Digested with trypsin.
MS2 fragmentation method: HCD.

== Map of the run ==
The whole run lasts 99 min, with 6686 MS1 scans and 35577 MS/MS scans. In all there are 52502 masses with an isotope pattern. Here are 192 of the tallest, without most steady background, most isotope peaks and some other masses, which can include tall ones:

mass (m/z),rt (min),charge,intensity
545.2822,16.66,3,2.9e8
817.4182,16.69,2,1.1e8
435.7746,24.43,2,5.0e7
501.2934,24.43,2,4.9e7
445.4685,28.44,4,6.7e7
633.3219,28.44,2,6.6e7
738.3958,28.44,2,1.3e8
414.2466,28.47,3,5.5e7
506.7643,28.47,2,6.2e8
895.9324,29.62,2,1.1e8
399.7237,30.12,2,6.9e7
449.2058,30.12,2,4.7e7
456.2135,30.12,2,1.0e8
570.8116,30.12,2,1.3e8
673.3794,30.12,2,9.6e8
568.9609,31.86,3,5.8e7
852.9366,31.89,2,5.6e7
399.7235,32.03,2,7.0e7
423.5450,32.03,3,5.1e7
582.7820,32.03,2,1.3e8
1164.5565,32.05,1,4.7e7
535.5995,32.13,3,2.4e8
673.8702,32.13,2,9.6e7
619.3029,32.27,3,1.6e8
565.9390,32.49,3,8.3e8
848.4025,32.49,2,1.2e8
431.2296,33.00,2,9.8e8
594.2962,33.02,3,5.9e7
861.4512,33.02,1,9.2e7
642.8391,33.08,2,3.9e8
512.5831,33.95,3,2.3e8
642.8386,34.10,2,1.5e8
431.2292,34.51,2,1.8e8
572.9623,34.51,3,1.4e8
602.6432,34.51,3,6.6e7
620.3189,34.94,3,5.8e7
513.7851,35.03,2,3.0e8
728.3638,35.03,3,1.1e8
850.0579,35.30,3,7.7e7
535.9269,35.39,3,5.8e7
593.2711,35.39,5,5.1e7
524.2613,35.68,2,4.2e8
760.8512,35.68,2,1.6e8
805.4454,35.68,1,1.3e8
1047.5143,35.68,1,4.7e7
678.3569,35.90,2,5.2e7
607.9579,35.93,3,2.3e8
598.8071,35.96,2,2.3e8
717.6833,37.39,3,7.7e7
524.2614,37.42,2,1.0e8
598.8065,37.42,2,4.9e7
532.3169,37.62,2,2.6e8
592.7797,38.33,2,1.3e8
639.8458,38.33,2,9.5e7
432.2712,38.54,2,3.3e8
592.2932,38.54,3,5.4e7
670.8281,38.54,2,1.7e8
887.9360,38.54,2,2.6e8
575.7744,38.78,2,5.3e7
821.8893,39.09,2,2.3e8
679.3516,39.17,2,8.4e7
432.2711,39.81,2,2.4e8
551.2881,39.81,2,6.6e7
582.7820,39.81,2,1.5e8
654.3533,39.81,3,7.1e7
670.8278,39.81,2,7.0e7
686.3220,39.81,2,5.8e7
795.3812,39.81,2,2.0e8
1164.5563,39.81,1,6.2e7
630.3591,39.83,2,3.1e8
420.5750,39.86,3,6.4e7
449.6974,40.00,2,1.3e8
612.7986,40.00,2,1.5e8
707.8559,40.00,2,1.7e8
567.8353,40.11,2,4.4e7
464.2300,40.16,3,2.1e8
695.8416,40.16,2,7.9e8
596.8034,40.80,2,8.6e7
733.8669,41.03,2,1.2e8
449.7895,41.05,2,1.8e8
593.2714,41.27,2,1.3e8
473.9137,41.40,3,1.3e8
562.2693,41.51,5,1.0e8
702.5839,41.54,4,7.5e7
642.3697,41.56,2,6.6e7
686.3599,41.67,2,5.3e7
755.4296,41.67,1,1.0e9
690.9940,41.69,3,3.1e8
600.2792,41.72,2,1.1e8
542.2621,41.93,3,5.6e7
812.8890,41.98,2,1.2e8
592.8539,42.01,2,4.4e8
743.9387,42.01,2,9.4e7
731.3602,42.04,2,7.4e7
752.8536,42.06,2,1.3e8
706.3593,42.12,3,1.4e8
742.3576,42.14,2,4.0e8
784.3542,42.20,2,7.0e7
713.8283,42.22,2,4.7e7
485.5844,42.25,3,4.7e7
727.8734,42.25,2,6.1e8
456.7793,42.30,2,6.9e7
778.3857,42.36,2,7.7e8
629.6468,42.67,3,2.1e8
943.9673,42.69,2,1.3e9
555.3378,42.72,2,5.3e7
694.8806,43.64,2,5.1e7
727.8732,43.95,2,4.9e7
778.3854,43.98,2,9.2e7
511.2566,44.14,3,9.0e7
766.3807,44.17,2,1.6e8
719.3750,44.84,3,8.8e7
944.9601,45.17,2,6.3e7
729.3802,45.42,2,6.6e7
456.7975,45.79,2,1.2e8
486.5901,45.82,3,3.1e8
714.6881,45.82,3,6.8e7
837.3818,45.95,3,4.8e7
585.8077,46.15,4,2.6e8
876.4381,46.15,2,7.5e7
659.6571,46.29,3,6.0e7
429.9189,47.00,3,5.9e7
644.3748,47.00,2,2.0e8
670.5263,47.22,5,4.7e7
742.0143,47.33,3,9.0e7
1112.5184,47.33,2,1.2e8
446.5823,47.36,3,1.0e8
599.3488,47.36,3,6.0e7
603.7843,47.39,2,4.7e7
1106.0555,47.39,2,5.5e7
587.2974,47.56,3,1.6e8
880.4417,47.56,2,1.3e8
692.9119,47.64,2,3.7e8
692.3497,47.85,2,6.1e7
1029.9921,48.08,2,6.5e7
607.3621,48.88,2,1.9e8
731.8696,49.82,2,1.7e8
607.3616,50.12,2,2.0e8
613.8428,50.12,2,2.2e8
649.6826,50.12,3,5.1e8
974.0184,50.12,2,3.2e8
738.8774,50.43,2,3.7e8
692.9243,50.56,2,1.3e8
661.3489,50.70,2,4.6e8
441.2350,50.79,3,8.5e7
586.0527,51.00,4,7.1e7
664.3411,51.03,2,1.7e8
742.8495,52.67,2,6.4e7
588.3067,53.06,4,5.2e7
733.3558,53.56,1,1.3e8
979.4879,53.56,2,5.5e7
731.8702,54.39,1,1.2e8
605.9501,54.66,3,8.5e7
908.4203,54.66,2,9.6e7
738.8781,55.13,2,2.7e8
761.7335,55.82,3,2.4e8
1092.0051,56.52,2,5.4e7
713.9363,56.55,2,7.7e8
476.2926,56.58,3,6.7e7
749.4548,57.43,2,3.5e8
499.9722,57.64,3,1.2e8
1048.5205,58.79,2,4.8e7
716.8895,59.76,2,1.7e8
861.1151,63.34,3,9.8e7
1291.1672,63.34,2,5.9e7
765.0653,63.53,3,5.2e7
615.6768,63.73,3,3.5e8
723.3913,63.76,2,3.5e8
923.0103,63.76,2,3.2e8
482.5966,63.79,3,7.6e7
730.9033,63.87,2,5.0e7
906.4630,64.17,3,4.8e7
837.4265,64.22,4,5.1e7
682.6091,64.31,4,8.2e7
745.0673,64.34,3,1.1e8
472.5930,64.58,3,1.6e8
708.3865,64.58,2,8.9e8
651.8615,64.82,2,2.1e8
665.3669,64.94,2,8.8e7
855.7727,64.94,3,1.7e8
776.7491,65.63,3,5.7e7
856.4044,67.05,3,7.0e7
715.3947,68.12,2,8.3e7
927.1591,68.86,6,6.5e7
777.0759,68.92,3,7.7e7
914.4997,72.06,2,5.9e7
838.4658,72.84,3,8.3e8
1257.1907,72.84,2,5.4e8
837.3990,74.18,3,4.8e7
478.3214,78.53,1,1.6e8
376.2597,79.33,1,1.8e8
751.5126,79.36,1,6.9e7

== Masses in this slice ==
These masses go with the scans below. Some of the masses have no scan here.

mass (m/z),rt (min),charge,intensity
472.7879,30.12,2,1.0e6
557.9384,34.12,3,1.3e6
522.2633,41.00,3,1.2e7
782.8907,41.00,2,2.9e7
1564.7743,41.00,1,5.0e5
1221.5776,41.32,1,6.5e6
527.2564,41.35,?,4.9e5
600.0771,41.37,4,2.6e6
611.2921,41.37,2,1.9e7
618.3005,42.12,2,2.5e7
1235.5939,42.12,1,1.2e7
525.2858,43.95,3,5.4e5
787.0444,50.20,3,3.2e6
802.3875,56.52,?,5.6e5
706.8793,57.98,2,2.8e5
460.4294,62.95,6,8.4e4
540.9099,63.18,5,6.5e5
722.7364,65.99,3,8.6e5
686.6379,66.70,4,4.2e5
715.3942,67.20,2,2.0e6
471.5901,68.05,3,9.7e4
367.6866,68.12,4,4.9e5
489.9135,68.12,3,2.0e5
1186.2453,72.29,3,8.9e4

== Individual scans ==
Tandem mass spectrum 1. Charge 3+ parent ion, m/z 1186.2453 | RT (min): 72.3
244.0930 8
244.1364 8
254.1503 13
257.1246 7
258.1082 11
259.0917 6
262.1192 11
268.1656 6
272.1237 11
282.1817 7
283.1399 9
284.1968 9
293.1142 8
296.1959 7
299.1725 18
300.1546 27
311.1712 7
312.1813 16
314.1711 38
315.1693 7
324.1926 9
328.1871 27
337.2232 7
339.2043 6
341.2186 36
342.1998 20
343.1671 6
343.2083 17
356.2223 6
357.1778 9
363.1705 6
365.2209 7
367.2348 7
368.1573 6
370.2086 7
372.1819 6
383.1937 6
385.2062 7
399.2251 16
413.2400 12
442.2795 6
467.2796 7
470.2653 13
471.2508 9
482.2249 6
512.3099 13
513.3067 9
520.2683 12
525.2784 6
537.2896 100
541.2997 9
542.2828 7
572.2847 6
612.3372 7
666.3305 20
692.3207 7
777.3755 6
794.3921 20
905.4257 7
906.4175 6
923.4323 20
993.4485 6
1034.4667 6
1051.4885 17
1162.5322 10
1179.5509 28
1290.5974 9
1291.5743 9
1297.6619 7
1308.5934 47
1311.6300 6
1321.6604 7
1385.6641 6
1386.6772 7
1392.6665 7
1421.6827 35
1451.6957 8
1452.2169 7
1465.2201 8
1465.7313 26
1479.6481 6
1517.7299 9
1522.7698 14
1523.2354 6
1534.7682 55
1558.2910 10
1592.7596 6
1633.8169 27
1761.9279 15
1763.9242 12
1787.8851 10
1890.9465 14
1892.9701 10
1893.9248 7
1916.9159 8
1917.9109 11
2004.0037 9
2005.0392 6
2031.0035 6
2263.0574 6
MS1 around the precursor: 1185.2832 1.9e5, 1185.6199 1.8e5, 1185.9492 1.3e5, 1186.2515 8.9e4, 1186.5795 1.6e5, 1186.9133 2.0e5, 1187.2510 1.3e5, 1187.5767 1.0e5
Putative peptide: NALK(carb)WALENLADNGDNIYIIHISQDSVDESR
Confidence in the match: long shot, 25%
Annotated peaks:
- 692.3207: y6
- 1385.6641: y12
- 2004.0037: y17
- 299.1725: b3 +NAL
- 470.2653: b4 +K(carb)
- 542.2828: b9²⁺
- 777.3755: b14²⁺
- 244.1364: y2-H2O
- 1517.7299: b27-NH3²⁺
- 442.2795: a4
- 1386.6772: y12 13C

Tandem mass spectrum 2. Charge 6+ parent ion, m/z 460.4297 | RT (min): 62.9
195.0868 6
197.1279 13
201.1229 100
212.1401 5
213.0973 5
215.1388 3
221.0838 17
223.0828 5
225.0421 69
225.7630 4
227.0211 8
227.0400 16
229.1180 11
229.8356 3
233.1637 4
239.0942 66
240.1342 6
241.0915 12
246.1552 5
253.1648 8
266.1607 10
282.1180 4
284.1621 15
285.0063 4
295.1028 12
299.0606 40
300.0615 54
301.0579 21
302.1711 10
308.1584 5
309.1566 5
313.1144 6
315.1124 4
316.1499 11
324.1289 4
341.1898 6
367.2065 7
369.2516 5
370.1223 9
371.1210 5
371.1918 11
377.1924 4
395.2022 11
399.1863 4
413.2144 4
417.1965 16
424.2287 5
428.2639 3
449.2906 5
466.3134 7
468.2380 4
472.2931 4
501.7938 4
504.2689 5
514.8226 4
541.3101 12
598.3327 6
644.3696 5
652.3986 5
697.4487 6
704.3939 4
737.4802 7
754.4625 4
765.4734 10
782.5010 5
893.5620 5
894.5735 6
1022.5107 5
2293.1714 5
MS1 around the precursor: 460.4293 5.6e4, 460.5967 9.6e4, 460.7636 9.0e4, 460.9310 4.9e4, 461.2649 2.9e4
Putative peptide: TVTSLDLPVLRWLKLSAEHGSLH(cam)K
Confidence in the match: long shot, 25%
Also possible: TVTSLDLPVLRWLKLSAEH(cam)GSLHK (long shot, 5%)
Annotated peaks (first sequence):
- 341.1898: y2 +H(cam)K
- 541.3101: y4 +SL
- 598.3327: y5 +G
- 468.2380: y8²⁺ +AEH
- 1022.5107: y9 +S
- 644.3696: y16³⁺
- 201.1229: b2 +TV
- 302.1711: b3 +T
- 284.1621: b3-H2O
- 371.1918: b4-H2O
- 282.1180: HGS internal
- 316.1499: SLD internal
- 324.1289: EHG internal
- 377.1924: SLH(cam)-H2O internal
- 395.2022: SLH(cam) internal
- 417.1965: TSLD internal
- 428.2639: WLK internal
- 466.3134: PVLR internal
- 765.4734: PVLRWL internal

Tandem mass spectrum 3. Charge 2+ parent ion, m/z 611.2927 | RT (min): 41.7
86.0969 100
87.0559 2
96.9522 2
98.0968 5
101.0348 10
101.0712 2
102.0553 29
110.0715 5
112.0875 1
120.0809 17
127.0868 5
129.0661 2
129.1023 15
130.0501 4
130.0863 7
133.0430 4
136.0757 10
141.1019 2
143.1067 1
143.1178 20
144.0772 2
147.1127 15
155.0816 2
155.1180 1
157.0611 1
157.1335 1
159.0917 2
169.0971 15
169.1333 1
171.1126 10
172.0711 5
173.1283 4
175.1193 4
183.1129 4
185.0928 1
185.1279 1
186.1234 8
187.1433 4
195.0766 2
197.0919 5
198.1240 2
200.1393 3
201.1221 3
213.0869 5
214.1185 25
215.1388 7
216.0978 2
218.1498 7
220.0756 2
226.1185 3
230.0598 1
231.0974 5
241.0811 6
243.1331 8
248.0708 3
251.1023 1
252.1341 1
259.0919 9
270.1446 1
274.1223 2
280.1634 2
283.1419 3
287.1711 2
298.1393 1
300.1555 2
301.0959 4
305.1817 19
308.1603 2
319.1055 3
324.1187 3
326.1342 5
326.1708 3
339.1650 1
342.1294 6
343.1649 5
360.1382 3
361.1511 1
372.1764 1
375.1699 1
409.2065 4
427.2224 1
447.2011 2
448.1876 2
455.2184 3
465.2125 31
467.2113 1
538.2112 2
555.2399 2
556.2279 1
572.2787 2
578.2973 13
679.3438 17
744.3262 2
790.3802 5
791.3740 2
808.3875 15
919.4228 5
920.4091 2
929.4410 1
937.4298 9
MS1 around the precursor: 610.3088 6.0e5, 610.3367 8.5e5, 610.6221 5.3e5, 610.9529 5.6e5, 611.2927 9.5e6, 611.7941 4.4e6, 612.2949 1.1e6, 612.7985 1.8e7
Putative peptide: NGLEETIC(cam)SAK
Confidence in the match: near certain, 99%
Annotated peaks:
- 147.1127: y1 +K
- 218.1498: y2 +A
- 305.1817: y3 +S
- 465.2125: y4 +C(cam)
- 578.2973: y5 +I
- 679.3438: y6 +T
- 808.3875: y7 +E
- 937.4298: y8 +E
- 172.0711: b2 +NG
- 129.1023: y1-H2O
- 130.0863: y1-NH3
- 200.1393: y2-H2O
- 201.1221: y2-NH3
- 287.1711: y3-H2O
- 447.2011: y4-H2O
- 448.1876: y4-NH3
- 790.3802: y7-H2O
- 919.4228: y8-H2O
- 920.4091: y8-NH3
- 87.0559: a1
- 144.0772: a2
- 143.1178: GL-CO internal
- 171.1126: GL internal
- 187.1433: TI-CO internal
- 213.0869: ET-H2O internal
- 215.1388: TI internal
- 220.0756: C(cam)S-CO internal
- 230.0598: C(cam)S-H2O internal
- 231.0974: ET internal
- 241.0811: EE-H2O internal
- 243.1331: LE internal
- 248.0708: C(cam)S internal
- 259.0919: EE internal
- 274.1223: IC(cam) internal
- 300.1555: GLE internal
- 301.0959: C(cam)SA-H2O internal
- 319.1055: C(cam)SA internal
- 342.1294: EET-H2O internal
- 360.1382: EET internal
- 361.1511: IC(cam)S internal
- 372.1764: LEE internal
- 375.1699: TIC(cam) internal
- 86.0969: imm. L/I
- 102.0553: imm. E
- 133.0430: imm. C(cam)

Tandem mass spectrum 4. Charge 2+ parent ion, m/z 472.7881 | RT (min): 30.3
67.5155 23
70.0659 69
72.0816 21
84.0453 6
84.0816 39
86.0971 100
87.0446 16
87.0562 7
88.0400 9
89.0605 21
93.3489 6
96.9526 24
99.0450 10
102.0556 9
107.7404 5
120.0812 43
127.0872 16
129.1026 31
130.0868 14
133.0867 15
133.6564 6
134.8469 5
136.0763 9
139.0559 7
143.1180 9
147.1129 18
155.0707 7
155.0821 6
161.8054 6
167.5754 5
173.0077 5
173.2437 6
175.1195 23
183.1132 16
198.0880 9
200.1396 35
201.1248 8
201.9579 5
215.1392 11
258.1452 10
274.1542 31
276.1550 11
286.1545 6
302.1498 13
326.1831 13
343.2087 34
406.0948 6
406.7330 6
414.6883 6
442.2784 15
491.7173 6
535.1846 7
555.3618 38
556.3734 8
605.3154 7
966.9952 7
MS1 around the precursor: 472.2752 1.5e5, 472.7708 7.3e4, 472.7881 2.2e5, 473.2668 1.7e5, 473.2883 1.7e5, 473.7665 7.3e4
Putative peptide: no peptide assigned

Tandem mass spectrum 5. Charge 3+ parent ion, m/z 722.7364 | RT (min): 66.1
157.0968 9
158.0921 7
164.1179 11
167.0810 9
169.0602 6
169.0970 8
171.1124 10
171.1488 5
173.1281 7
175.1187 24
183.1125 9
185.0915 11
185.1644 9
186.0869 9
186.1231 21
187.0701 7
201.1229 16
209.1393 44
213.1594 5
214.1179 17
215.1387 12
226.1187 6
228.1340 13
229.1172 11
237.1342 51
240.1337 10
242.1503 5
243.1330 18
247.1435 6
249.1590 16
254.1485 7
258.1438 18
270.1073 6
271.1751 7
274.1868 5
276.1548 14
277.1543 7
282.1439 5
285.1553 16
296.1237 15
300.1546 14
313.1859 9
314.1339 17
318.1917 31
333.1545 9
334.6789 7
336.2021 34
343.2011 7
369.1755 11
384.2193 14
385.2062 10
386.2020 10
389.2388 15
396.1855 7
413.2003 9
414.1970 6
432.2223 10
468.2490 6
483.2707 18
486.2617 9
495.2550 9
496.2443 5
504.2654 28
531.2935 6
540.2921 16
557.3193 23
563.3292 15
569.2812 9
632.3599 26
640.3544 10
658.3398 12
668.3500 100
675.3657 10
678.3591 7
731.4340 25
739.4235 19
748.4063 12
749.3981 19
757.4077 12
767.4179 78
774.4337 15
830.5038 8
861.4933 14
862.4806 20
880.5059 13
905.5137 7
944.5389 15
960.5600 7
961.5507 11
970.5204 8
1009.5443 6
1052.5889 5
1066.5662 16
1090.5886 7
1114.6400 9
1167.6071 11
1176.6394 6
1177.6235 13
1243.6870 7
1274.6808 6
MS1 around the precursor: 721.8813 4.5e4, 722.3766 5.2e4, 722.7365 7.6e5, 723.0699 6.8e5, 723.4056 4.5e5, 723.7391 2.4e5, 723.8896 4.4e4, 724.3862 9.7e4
Putative peptide: no confident match

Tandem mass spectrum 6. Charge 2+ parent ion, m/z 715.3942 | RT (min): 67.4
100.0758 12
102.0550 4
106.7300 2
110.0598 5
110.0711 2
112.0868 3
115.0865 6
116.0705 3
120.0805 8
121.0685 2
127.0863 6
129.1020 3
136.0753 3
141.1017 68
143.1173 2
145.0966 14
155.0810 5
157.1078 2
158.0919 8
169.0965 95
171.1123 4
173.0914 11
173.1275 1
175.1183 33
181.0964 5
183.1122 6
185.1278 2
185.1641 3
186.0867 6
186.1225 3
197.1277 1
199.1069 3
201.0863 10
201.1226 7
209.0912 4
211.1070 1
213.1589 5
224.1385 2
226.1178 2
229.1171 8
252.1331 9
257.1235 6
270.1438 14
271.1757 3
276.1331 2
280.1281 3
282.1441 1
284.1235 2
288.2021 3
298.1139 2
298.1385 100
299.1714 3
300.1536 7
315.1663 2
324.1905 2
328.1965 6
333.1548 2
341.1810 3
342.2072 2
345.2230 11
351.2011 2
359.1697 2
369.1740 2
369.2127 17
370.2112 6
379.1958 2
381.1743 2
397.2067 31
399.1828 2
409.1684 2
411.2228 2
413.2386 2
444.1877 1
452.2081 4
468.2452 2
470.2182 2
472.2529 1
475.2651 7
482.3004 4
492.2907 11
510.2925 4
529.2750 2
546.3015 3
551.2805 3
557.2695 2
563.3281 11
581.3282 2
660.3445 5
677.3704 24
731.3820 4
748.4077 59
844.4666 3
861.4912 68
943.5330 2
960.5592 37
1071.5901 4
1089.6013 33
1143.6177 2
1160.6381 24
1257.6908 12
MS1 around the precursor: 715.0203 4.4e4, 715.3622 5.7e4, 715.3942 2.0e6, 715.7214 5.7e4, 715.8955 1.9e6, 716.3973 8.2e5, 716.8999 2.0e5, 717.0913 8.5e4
Putative peptide: ATPAEVLANAFGLR
Confidence in the match: near certain, 99%
Annotated peaks:
- 175.1183: y1 +R
- 288.2021: y2 +L
- 345.2230: y3 +G
- 492.2907: y4 +F
- 563.3281: y5 +A
- 677.3704: y6 +N
- 748.4077: y7 +A
- 861.4912: y8 +L
- 960.5592: y9 +V
- 1089.6013: y10 +E
- 1160.6381: y11 +A
- 1257.6908: y12 +P
- 173.0914: b2 +AT
- 270.1438: b3 +P
- 341.1810: b4 +A
- 470.2182: b5 +E
- 157.1078: y1-H2O
- 158.0919: y1-NH3
- 271.1757: y2-NH3
- 328.1965: y3-NH3
- 475.2651: y4-NH3
- 546.3015: y5-NH3
- 660.3445: y6-NH3
- 731.3820: y7-NH3
- 844.4666: y8-NH3
- 943.5330: y9-NH3
- 1071.5901: y10-H2O
- 1143.6177: y11-NH3
- 155.0810: b2-H2O
- 252.1331: b3-H2O
- 452.2081: b5-H2O
- 551.2805: b6-H2O
- 145.0966: a2
- 141.1017: PA-CO internal
- 143.1173: GL-CO internal
- 169.0965: PA internal
- 171.1123: GL internal
- 181.0964: TP-H2O internal
- 185.1278: LA internal
- 185.1641: VL-CO internal
- 186.0867: AN internal
- 199.1069: TP internal
- 201.0863: AE internal
- 201.1226: EV-CO internal
- 211.1070: EV-H2O internal
- 213.1589: VL internal
- 229.1171: EV internal
- 257.1235: ANA internal
- 276.1331: AFG internal
- 280.1281: PAE-H2O internal
- 282.1441: AEV-H2O internal
- 298.1385: PAE internal
- 299.1714: LAN internal
- 300.1536: AEV internal
- 333.1548: NAF internal
- 397.2067: PAEV internal
- 399.1828: TPAE internal
- 413.2386: AEVL internal
- 510.2925: PAEVL internal
- 581.3282: PAEVLA internal
- 102.0550: imm. E
- 112.0868: imm. R-NH3
- 120.0805: imm. F

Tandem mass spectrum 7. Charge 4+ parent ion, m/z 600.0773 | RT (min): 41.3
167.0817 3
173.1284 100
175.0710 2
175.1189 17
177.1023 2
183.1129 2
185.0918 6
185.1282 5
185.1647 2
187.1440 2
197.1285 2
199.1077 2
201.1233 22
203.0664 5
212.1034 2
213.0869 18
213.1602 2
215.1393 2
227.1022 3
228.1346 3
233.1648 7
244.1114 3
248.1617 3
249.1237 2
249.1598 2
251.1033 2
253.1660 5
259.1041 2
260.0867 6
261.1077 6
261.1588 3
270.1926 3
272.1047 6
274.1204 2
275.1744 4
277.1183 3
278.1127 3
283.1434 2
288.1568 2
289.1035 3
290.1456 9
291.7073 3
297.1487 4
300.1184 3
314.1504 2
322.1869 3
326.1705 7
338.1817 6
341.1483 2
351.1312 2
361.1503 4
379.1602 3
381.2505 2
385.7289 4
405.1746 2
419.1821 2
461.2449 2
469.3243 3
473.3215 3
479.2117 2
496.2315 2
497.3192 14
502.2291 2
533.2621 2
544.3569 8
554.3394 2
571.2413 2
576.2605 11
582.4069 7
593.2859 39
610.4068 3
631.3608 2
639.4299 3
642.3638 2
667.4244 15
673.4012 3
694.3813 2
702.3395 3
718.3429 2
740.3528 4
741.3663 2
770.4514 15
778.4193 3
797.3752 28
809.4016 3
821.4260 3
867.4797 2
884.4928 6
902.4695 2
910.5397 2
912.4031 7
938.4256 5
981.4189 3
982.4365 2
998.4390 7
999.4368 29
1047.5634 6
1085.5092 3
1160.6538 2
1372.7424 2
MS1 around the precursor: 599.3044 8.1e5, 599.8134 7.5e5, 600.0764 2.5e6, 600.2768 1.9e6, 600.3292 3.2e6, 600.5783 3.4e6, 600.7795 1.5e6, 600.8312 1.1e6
Putative peptide: LRLNIGPSSSPDIYNPEAGRIK
Confidence in the match: near certain, 99%
Annotated peaks:
- 473.3215: y4
- 544.3569: y5 +A
- 673.4012: y6 +E
- 770.4514: y7 +P
- 385.7289: y7²⁺
- 884.4928: y8 +N
- 1047.5634: y9 +Y
- 1160.6538: y10 +I
- 1372.7424: y12 +PD
- 270.1926: b2 +LR
- 497.3192: b4 +LN
- 249.1598: b4²⁺
- 610.4068: b5 +I
- 667.4244: b6 +G
- 867.4797: y8-NH3
- 253.1660: b2-NH3
- 469.3243: a4
- 582.4069: a5
- 639.4299: a6

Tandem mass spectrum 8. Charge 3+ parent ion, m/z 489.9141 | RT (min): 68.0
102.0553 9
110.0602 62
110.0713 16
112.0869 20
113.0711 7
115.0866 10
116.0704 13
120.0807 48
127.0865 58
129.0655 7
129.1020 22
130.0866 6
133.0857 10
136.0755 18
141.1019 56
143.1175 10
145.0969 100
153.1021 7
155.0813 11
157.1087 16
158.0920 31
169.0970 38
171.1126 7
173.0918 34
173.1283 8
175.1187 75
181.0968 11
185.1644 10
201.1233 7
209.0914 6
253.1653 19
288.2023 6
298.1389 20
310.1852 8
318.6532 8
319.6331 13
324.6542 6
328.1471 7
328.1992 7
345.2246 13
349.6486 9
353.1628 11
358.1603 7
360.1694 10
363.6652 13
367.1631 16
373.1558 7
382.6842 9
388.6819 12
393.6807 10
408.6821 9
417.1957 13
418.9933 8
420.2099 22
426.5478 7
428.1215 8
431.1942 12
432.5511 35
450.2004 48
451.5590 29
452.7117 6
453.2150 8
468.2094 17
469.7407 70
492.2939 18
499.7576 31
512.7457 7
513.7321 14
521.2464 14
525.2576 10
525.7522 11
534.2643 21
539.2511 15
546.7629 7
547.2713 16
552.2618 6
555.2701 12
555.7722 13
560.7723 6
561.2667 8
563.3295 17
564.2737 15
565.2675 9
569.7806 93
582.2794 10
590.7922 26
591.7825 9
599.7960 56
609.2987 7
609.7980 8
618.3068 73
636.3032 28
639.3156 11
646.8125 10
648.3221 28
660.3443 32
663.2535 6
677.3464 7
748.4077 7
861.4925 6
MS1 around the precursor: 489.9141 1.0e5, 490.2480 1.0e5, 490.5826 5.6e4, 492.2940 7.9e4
Relative to scan 6, this peptide measures about 37.95 Da heavier. Recurring here: that scan's b2, y1, y2, y3, y4, y5, y7 and y8.
Putative peptide: ATPAEVLANAFGLR + a calcium ion in place of two protons (+37.947 Da) (site open)
Confidence in the match: very likely, 90%
Annotated peaks:
- 175.1187: y1 +R
- 288.2023: y2 +L
- 345.2246: y3 +G
- 492.2939: y4 +F
- 563.3295: y5 +A
- 748.4077: y7 +AN
- 861.4925: y8 +L
- 564.2737: y10²⁺ +E(ca)V
- 599.7960: y11²⁺ +A
- 648.3221: y12²⁺ +P
- 432.5511: y12³⁺
- 173.0918: b2 +AT
- 157.1087: y1-H2O
- 158.0920: y1-NH3
- 328.1992: y3-NH3
- 660.3443: y6-NH3
- 555.2701: y10-H2O²⁺
- 590.7922: y11-H2O²⁺
- 639.3156: y12-H2O²⁺
- 155.0813: b2-H2O
- 145.0969: a2
- 112.0869: imm. R-NH3
- 120.0807: imm. F
- 555.7722: y10-H2O²⁺ 13C

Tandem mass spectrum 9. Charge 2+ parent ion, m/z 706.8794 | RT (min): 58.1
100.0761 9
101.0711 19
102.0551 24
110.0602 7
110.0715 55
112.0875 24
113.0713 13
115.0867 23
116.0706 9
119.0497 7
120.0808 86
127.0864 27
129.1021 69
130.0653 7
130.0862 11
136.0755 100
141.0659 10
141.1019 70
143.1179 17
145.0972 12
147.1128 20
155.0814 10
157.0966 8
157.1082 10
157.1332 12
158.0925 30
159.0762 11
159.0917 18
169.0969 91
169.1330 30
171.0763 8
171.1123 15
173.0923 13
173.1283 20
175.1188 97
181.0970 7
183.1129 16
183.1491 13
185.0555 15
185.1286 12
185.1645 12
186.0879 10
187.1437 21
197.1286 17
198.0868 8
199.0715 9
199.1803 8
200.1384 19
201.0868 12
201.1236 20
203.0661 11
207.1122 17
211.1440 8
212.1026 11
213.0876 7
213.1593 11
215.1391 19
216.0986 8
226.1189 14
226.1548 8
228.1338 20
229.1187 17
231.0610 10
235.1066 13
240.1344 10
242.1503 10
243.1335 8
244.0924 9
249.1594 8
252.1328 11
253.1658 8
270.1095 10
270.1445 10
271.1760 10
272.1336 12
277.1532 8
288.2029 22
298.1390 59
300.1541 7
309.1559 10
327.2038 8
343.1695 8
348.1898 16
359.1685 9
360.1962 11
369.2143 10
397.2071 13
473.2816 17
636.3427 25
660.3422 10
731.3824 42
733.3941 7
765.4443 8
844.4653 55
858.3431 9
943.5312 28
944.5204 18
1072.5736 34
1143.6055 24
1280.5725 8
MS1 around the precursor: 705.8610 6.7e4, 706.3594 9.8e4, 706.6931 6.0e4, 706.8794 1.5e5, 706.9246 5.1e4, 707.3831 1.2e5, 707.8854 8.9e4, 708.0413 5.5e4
Against scan 6, this peptide measures about 17.03 Da lighter. Recurring here: scan 6's b2, b3, y1 and y2. Shifted by that mass: that scan's y6 to 660.3422, y7 to 731.3824, y8 to 844.4653, y9 to 943.5312, y10 to 1072.5736.
Putative peptide: ATPAEVLAN(-nh3)AFGLR
Confidence in the match: likely, 70%
Annotated peaks:
- 175.1188: y1 +R
- 288.2029: y2 +L
- 660.3422: y6
- 731.3824: y7 +A
- 844.4653: y8 +L
- 943.5312: y9 +V
- 1072.5736: y10 +E
- 1143.6055: y11 +A
- 173.0923: b2 +AT
- 270.1445: b3 +P
- 157.1082: y1-H2O
- 158.0925: y1-NH3
- 271.1760: y2-NH3
- 155.0814: b2-H2O
- 252.1328: b3-H2O
- 145.0972: a2
- 242.1503: a3
- 298.1390: PAE internal
- 300.1541: AEV internal
- 397.2071: PAEV internal
- 102.0551: imm. E
- 112.0875: imm. R-NH3
- 120.0808: imm. F

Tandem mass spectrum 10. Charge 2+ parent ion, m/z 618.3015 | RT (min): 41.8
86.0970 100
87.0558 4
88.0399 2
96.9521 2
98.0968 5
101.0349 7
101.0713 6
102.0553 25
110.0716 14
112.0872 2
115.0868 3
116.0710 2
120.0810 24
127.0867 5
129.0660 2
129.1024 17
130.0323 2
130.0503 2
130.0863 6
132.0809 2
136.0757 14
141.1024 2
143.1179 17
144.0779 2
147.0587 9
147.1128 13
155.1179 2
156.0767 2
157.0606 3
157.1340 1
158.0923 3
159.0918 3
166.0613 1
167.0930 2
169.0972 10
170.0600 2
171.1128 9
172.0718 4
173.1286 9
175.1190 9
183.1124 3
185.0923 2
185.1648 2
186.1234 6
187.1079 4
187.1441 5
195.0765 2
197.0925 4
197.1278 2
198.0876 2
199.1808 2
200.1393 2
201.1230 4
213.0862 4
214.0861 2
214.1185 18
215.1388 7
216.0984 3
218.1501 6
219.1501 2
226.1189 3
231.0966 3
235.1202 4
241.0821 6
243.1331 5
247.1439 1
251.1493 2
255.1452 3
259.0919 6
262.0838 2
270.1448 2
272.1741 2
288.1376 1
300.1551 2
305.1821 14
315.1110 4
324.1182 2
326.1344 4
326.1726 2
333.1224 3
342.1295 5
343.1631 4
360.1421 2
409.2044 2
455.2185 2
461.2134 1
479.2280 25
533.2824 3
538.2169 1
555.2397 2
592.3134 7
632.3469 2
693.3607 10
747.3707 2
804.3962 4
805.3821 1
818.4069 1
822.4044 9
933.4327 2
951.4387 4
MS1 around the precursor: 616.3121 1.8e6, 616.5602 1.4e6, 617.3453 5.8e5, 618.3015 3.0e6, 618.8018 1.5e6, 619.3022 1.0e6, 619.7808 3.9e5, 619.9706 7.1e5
Compared with scan 3, this peptide measures about 14.02 Da heavier. The peaks in common include that scan's b2, y1, y2 and y3. Moved by the same mass: scan 3's y4 to 479.2280, y5 to 592.3134, y6 to 693.3607, y7 to 822.4044, y8 to 951.4387.
Putative peptide: NGLEETIC(pam)SAK
Confidence in the match: very likely, 90%
Annotated peaks:
- 147.1128: y1 +K
- 218.1501: y2 +A
- 305.1821: y3 +S
- 479.2280: y4 +C(pam)
- 592.3134: y5 +I
- 693.3607: y6 +T
- 822.4044: y7 +E
- 951.4387: y8 +E
- 172.0718: b2 +NG
- 129.1024: y1-H2O
- 130.0863: y1-NH3
- 200.1393: y2-H2O
- 201.1230: y2-NH3
- 461.2134: y4-H2O
- 804.3962: y7-H2O
- 805.3821: y7-NH3
- 933.4327: y8-H2O
- 87.0558: a1
- 144.0779: a2
- 300.1551: GLE internal
- 315.1110: C(pam)SA-H2O internal
- 333.1224: C(pam)SA internal
- 342.1295: EET-H2O internal
- 360.1421: EET internal
- 86.0970: imm. L/I
- 102.0553: imm. E

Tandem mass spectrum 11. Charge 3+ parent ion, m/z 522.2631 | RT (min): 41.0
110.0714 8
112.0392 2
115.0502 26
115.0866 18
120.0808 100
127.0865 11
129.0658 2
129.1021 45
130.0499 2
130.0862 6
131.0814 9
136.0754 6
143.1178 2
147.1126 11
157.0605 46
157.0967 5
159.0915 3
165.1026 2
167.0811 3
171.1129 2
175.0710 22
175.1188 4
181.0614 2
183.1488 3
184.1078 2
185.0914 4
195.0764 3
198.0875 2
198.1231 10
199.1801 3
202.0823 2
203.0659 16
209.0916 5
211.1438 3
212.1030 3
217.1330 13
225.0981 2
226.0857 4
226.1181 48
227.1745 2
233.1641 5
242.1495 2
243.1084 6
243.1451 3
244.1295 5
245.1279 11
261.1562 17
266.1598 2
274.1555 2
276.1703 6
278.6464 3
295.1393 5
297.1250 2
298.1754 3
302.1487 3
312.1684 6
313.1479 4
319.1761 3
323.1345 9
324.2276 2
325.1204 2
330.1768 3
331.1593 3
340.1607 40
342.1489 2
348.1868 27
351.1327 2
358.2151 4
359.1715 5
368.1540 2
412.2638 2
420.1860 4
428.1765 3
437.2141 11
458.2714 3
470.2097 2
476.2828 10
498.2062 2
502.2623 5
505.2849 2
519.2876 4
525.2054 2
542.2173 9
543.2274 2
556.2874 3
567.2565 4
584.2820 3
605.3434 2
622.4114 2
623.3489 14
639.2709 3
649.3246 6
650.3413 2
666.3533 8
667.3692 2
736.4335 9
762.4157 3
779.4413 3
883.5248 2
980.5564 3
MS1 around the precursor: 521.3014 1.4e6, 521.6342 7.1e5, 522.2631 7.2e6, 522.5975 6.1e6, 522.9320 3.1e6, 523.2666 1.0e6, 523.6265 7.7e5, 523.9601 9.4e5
Putative peptide: SDPQNPFIFK(carb)SNK
Confidence in the match: very likely, 85%
Annotated peaks:
- 147.1126: y1 +K
- 261.1562: y2 +N
- 131.0814: y2²⁺
- 348.1868: y3 +S
- 519.2876: y4 +K(carb)
- 666.3533: y5 +F
- 779.4413: y6 +I
- 203.0659: b2 +SD
- 428.1765: b4 +PQ
- 542.2173: b5 +N
- 639.2709: b6 +P
- 129.1021: y1-H2O
- 130.0862: y1-NH3
- 243.1451: y2-H2O
- 244.1295: y2-NH3
- 330.1768: y3-H2O
- 331.1593: y3-NH3
- 502.2623: y4-NH3
- 649.3246: y5-NH3
- 762.4157: y6-NH3
- 175.0710: a2
- 340.1607: PQN internal
- 359.1715: NPF internal
- 437.2141: PQNP internal
- 584.2820: PQNPF internal
- 120.0808: imm. F

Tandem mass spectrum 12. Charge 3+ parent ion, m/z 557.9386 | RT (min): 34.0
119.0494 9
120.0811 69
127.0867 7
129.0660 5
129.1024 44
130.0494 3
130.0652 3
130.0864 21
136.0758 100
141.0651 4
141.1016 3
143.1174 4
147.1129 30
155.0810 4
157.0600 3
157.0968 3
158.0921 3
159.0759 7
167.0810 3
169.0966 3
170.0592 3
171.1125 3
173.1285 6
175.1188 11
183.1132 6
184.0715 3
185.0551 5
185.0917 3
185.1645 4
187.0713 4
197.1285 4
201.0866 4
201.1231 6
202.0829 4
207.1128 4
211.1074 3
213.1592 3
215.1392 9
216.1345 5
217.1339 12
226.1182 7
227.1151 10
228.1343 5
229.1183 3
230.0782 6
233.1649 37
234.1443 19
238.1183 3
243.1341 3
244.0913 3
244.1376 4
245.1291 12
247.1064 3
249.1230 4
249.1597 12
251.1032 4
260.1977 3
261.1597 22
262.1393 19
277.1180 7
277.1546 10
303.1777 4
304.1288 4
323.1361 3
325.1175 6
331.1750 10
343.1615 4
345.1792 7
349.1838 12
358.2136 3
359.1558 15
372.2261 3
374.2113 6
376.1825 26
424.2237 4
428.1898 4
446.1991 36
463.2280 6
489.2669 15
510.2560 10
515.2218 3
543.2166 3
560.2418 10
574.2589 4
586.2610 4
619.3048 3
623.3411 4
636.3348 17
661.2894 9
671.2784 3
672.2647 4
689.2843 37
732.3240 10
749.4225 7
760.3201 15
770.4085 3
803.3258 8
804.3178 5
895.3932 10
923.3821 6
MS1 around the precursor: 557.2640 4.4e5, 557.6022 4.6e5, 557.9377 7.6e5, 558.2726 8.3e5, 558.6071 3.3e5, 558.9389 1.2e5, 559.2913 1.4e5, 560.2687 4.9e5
Putative peptide: SSRN(deam)NEAYLFINDK
Confidence in the match: likely, 75%
Also possible: SSRNN(deam)EAYLFINDK (long shot, 20%)
Annotated peaks (first sequence):
- 147.1129: y1 +K
- 262.1393: y2 +D
- 376.1825: y3 +N
- 489.2669: y4 +I
- 636.3348: y5 +F
- 749.4225: y6 +L
- 331.1750: b3 +SSR
- 446.1991: b4 +N(deam)
- 560.2418: b5 +N
- 689.2843: b6 +E
- 760.3201: b7 +A
- 923.3821: b8 +Y
- 129.1024: y1-H2O
- 130.0864: y1-NH3
- 359.1558: y3-NH3
- 619.3048: y5-NH3
- 157.0600: b2-H2O
- 428.1898: b4-H2O
- 543.2166: b5-NH3
- 671.2784: b6-H2O
- 672.2647: b6-NH3
- 303.1777: a3
- 661.2894: a6
- 732.3240: a7
- 895.3932: a8
- 201.0866: EA internal
- 202.0829: N(deam)N-CO internal
- 228.1343: IN internal
- 230.0782: N(deam)N internal
- 233.1649: LF-CO internal
- 244.0913: NE internal
- 249.1597: YL-CO internal
- 261.1597: LF internal
- 277.1546: YL internal
- 343.1615: IND internal
- 424.2237: YLF internal
- 515.2218: RN(deam)NE internal
- 120.0811: imm. F
- 136.0758: imm. Y

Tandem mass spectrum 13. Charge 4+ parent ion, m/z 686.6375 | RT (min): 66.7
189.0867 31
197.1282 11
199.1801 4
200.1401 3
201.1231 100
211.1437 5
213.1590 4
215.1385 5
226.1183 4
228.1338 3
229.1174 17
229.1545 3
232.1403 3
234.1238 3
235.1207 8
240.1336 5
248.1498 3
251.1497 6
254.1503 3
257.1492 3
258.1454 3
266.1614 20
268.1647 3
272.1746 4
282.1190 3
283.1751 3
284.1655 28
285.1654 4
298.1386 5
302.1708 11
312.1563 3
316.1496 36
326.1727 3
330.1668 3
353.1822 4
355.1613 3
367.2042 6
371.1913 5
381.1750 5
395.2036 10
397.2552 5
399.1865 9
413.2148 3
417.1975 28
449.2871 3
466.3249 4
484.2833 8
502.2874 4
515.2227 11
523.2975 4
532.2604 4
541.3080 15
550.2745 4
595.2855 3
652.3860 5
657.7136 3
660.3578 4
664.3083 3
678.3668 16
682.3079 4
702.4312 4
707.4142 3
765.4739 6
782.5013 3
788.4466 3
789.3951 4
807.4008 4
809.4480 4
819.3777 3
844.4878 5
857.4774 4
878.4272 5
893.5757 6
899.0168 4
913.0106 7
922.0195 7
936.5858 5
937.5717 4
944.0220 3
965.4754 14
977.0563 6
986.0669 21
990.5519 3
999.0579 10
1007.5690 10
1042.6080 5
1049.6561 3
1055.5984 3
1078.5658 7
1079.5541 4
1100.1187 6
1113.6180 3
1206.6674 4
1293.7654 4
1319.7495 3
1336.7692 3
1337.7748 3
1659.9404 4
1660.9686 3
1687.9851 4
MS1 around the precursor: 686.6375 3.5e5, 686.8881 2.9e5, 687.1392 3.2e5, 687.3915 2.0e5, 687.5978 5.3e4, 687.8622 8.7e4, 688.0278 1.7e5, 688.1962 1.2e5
Putative peptide: unassigned

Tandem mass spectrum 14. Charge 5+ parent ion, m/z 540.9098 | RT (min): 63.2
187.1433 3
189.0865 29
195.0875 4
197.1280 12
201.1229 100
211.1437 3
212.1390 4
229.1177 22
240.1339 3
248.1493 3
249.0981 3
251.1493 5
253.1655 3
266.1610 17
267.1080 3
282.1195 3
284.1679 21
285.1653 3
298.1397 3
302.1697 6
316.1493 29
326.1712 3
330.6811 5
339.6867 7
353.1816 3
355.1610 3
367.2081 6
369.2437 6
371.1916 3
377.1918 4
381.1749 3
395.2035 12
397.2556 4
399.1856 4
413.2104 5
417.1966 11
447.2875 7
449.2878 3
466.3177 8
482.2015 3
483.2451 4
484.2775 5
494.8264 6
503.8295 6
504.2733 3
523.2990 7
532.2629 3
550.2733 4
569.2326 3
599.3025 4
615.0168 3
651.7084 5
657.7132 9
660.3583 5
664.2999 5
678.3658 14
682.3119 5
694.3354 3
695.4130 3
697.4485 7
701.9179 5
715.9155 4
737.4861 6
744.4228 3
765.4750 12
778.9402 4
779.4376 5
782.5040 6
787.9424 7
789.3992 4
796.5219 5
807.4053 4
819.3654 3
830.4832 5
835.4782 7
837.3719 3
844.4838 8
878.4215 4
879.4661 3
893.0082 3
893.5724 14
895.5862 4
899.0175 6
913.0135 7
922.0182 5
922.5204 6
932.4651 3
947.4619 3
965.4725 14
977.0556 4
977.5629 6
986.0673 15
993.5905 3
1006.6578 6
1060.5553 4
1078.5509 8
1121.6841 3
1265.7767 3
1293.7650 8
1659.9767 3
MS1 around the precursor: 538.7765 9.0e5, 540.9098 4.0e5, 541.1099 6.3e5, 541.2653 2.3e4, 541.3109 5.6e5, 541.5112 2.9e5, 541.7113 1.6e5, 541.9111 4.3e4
Putative peptide: TVTSLDLPVLRWLKLSAEHGSLHK
Confidence in the match: very likely, 90%
Annotated peaks:
- 284.1679: y2 +HK
- 397.2556: y3 +L
- 678.3658: y6 +HGS
- 339.6867: y6²⁺
- 807.4053: y7 +E
- 965.4725: y9 +SA
- 483.2451: y9²⁺
- 1078.5509: y10 +L
- 986.0673: y17²⁺
- 657.7132: y17³⁺
- 695.4130: y18³⁺ +L
- 201.1229: b2 +TV
- 302.1697: b3 +T
- 266.1610: y2-H2O
- 523.2990: y5-H2O
- 660.3583: y6-H2O
- 330.6811: y6-H2O²⁺
- 789.3992: y7-H2O
- 395.2035: y7-H2O²⁺
- 947.4619: y9-H2O
- 1060.5553: y10-H2O
- 977.0556: y17-H2O²⁺
- 977.5629: y17-NH3²⁺
- 371.1916: b4-H2O
- 484.2775: b5-H2O
- 599.3025: b6-H2O
- 282.1195: HGS internal
- 298.1397: SLD-H2O internal
- 316.1493: SLD internal
- 326.1712: DLP internal
- 417.1966: TSLD internal
- 765.4750: PVLRWL internal

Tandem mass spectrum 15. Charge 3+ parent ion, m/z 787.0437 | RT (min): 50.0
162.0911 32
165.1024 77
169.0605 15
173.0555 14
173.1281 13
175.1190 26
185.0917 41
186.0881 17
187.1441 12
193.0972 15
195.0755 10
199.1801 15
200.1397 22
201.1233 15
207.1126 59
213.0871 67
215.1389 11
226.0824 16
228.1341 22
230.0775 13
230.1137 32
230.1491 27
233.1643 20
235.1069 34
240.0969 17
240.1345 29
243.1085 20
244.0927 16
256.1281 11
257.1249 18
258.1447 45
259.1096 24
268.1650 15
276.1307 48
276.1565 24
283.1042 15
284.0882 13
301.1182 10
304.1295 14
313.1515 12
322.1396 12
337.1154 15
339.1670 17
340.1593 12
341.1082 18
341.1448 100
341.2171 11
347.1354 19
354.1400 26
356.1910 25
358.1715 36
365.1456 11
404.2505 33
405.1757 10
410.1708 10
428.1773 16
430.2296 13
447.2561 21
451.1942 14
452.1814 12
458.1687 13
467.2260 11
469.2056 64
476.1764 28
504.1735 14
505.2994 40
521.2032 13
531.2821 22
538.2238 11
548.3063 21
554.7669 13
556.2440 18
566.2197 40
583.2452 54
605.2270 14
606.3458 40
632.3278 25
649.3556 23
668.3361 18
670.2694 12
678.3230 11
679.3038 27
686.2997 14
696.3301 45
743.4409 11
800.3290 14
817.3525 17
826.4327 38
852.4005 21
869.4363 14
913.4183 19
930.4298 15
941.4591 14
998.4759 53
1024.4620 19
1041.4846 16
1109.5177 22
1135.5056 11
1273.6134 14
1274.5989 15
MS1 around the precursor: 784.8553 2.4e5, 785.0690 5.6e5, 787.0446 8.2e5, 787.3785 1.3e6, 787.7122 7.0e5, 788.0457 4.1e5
Putative peptide: unknown

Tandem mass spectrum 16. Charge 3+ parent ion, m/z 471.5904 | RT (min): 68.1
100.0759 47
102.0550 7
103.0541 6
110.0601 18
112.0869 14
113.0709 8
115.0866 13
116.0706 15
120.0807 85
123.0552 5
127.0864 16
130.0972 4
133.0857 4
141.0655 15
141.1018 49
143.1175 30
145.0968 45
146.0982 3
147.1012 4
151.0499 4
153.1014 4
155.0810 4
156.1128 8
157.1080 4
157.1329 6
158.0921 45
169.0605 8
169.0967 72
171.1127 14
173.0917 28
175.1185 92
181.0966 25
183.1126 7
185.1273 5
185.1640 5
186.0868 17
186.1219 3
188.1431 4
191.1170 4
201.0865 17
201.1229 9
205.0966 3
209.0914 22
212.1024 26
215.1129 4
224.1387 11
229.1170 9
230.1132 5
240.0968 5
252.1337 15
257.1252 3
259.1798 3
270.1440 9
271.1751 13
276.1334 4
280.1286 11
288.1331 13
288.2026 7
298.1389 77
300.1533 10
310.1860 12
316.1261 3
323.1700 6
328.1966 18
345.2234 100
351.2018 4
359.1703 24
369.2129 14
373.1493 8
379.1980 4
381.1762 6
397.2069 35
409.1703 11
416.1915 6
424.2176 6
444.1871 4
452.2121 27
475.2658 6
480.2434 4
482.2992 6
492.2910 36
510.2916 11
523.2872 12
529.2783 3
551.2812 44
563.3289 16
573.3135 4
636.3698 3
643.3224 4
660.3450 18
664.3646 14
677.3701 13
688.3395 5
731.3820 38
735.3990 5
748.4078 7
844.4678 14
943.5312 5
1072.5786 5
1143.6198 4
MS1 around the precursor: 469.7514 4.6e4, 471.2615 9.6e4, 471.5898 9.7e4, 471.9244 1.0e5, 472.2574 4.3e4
Putative peptide: none found

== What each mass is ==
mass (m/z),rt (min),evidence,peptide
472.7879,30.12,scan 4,unlabelled
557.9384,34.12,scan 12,SSRN(deam)NEAYLFINDK (site uncertain)
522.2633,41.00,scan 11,SDPQNPFIFK(carb)SNK
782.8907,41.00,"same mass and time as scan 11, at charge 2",SDPQNPFIFK(carb)SNK
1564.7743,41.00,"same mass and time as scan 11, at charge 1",SDPQNPFIFK(carb)SNK
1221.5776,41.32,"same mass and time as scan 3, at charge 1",NGLEETIC(cam)SAK
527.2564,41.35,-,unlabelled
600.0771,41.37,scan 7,LRLNIGPSSSPDIYNPEAGRIK
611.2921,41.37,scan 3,NGLEETIC(cam)SAK
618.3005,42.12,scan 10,NGLEETIC(pam)SAK
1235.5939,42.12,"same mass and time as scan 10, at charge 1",NGLEETIC(pam)SAK
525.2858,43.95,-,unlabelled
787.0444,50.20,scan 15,unlabelled
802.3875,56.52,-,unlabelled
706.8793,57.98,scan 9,ATPAEVLAN(-nh3)AFGLR (uncertain)
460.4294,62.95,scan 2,TVTSLDLPVLRWLKLSAEHGSLH(cam)K (only a guess)
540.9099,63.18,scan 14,TVTSLDLPVLRWLKLSAEHGSLHK
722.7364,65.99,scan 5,unlabelled
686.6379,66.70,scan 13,unlabelled
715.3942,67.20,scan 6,ATPAEVLANAFGLR
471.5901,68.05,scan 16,unlabelled
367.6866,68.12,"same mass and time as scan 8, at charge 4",ATPAEVLANAFGLR with a calcium ion in place of two protons (+37.947 Da) (unlocalised)
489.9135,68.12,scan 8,ATPAEVLANAFGLR with a calcium ion in place of two protons (+37.947 Da) (unlocalised)
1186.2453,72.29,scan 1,NALK(carb)WALENLADNGDNIYIIHISQDSVDESR (only a guess)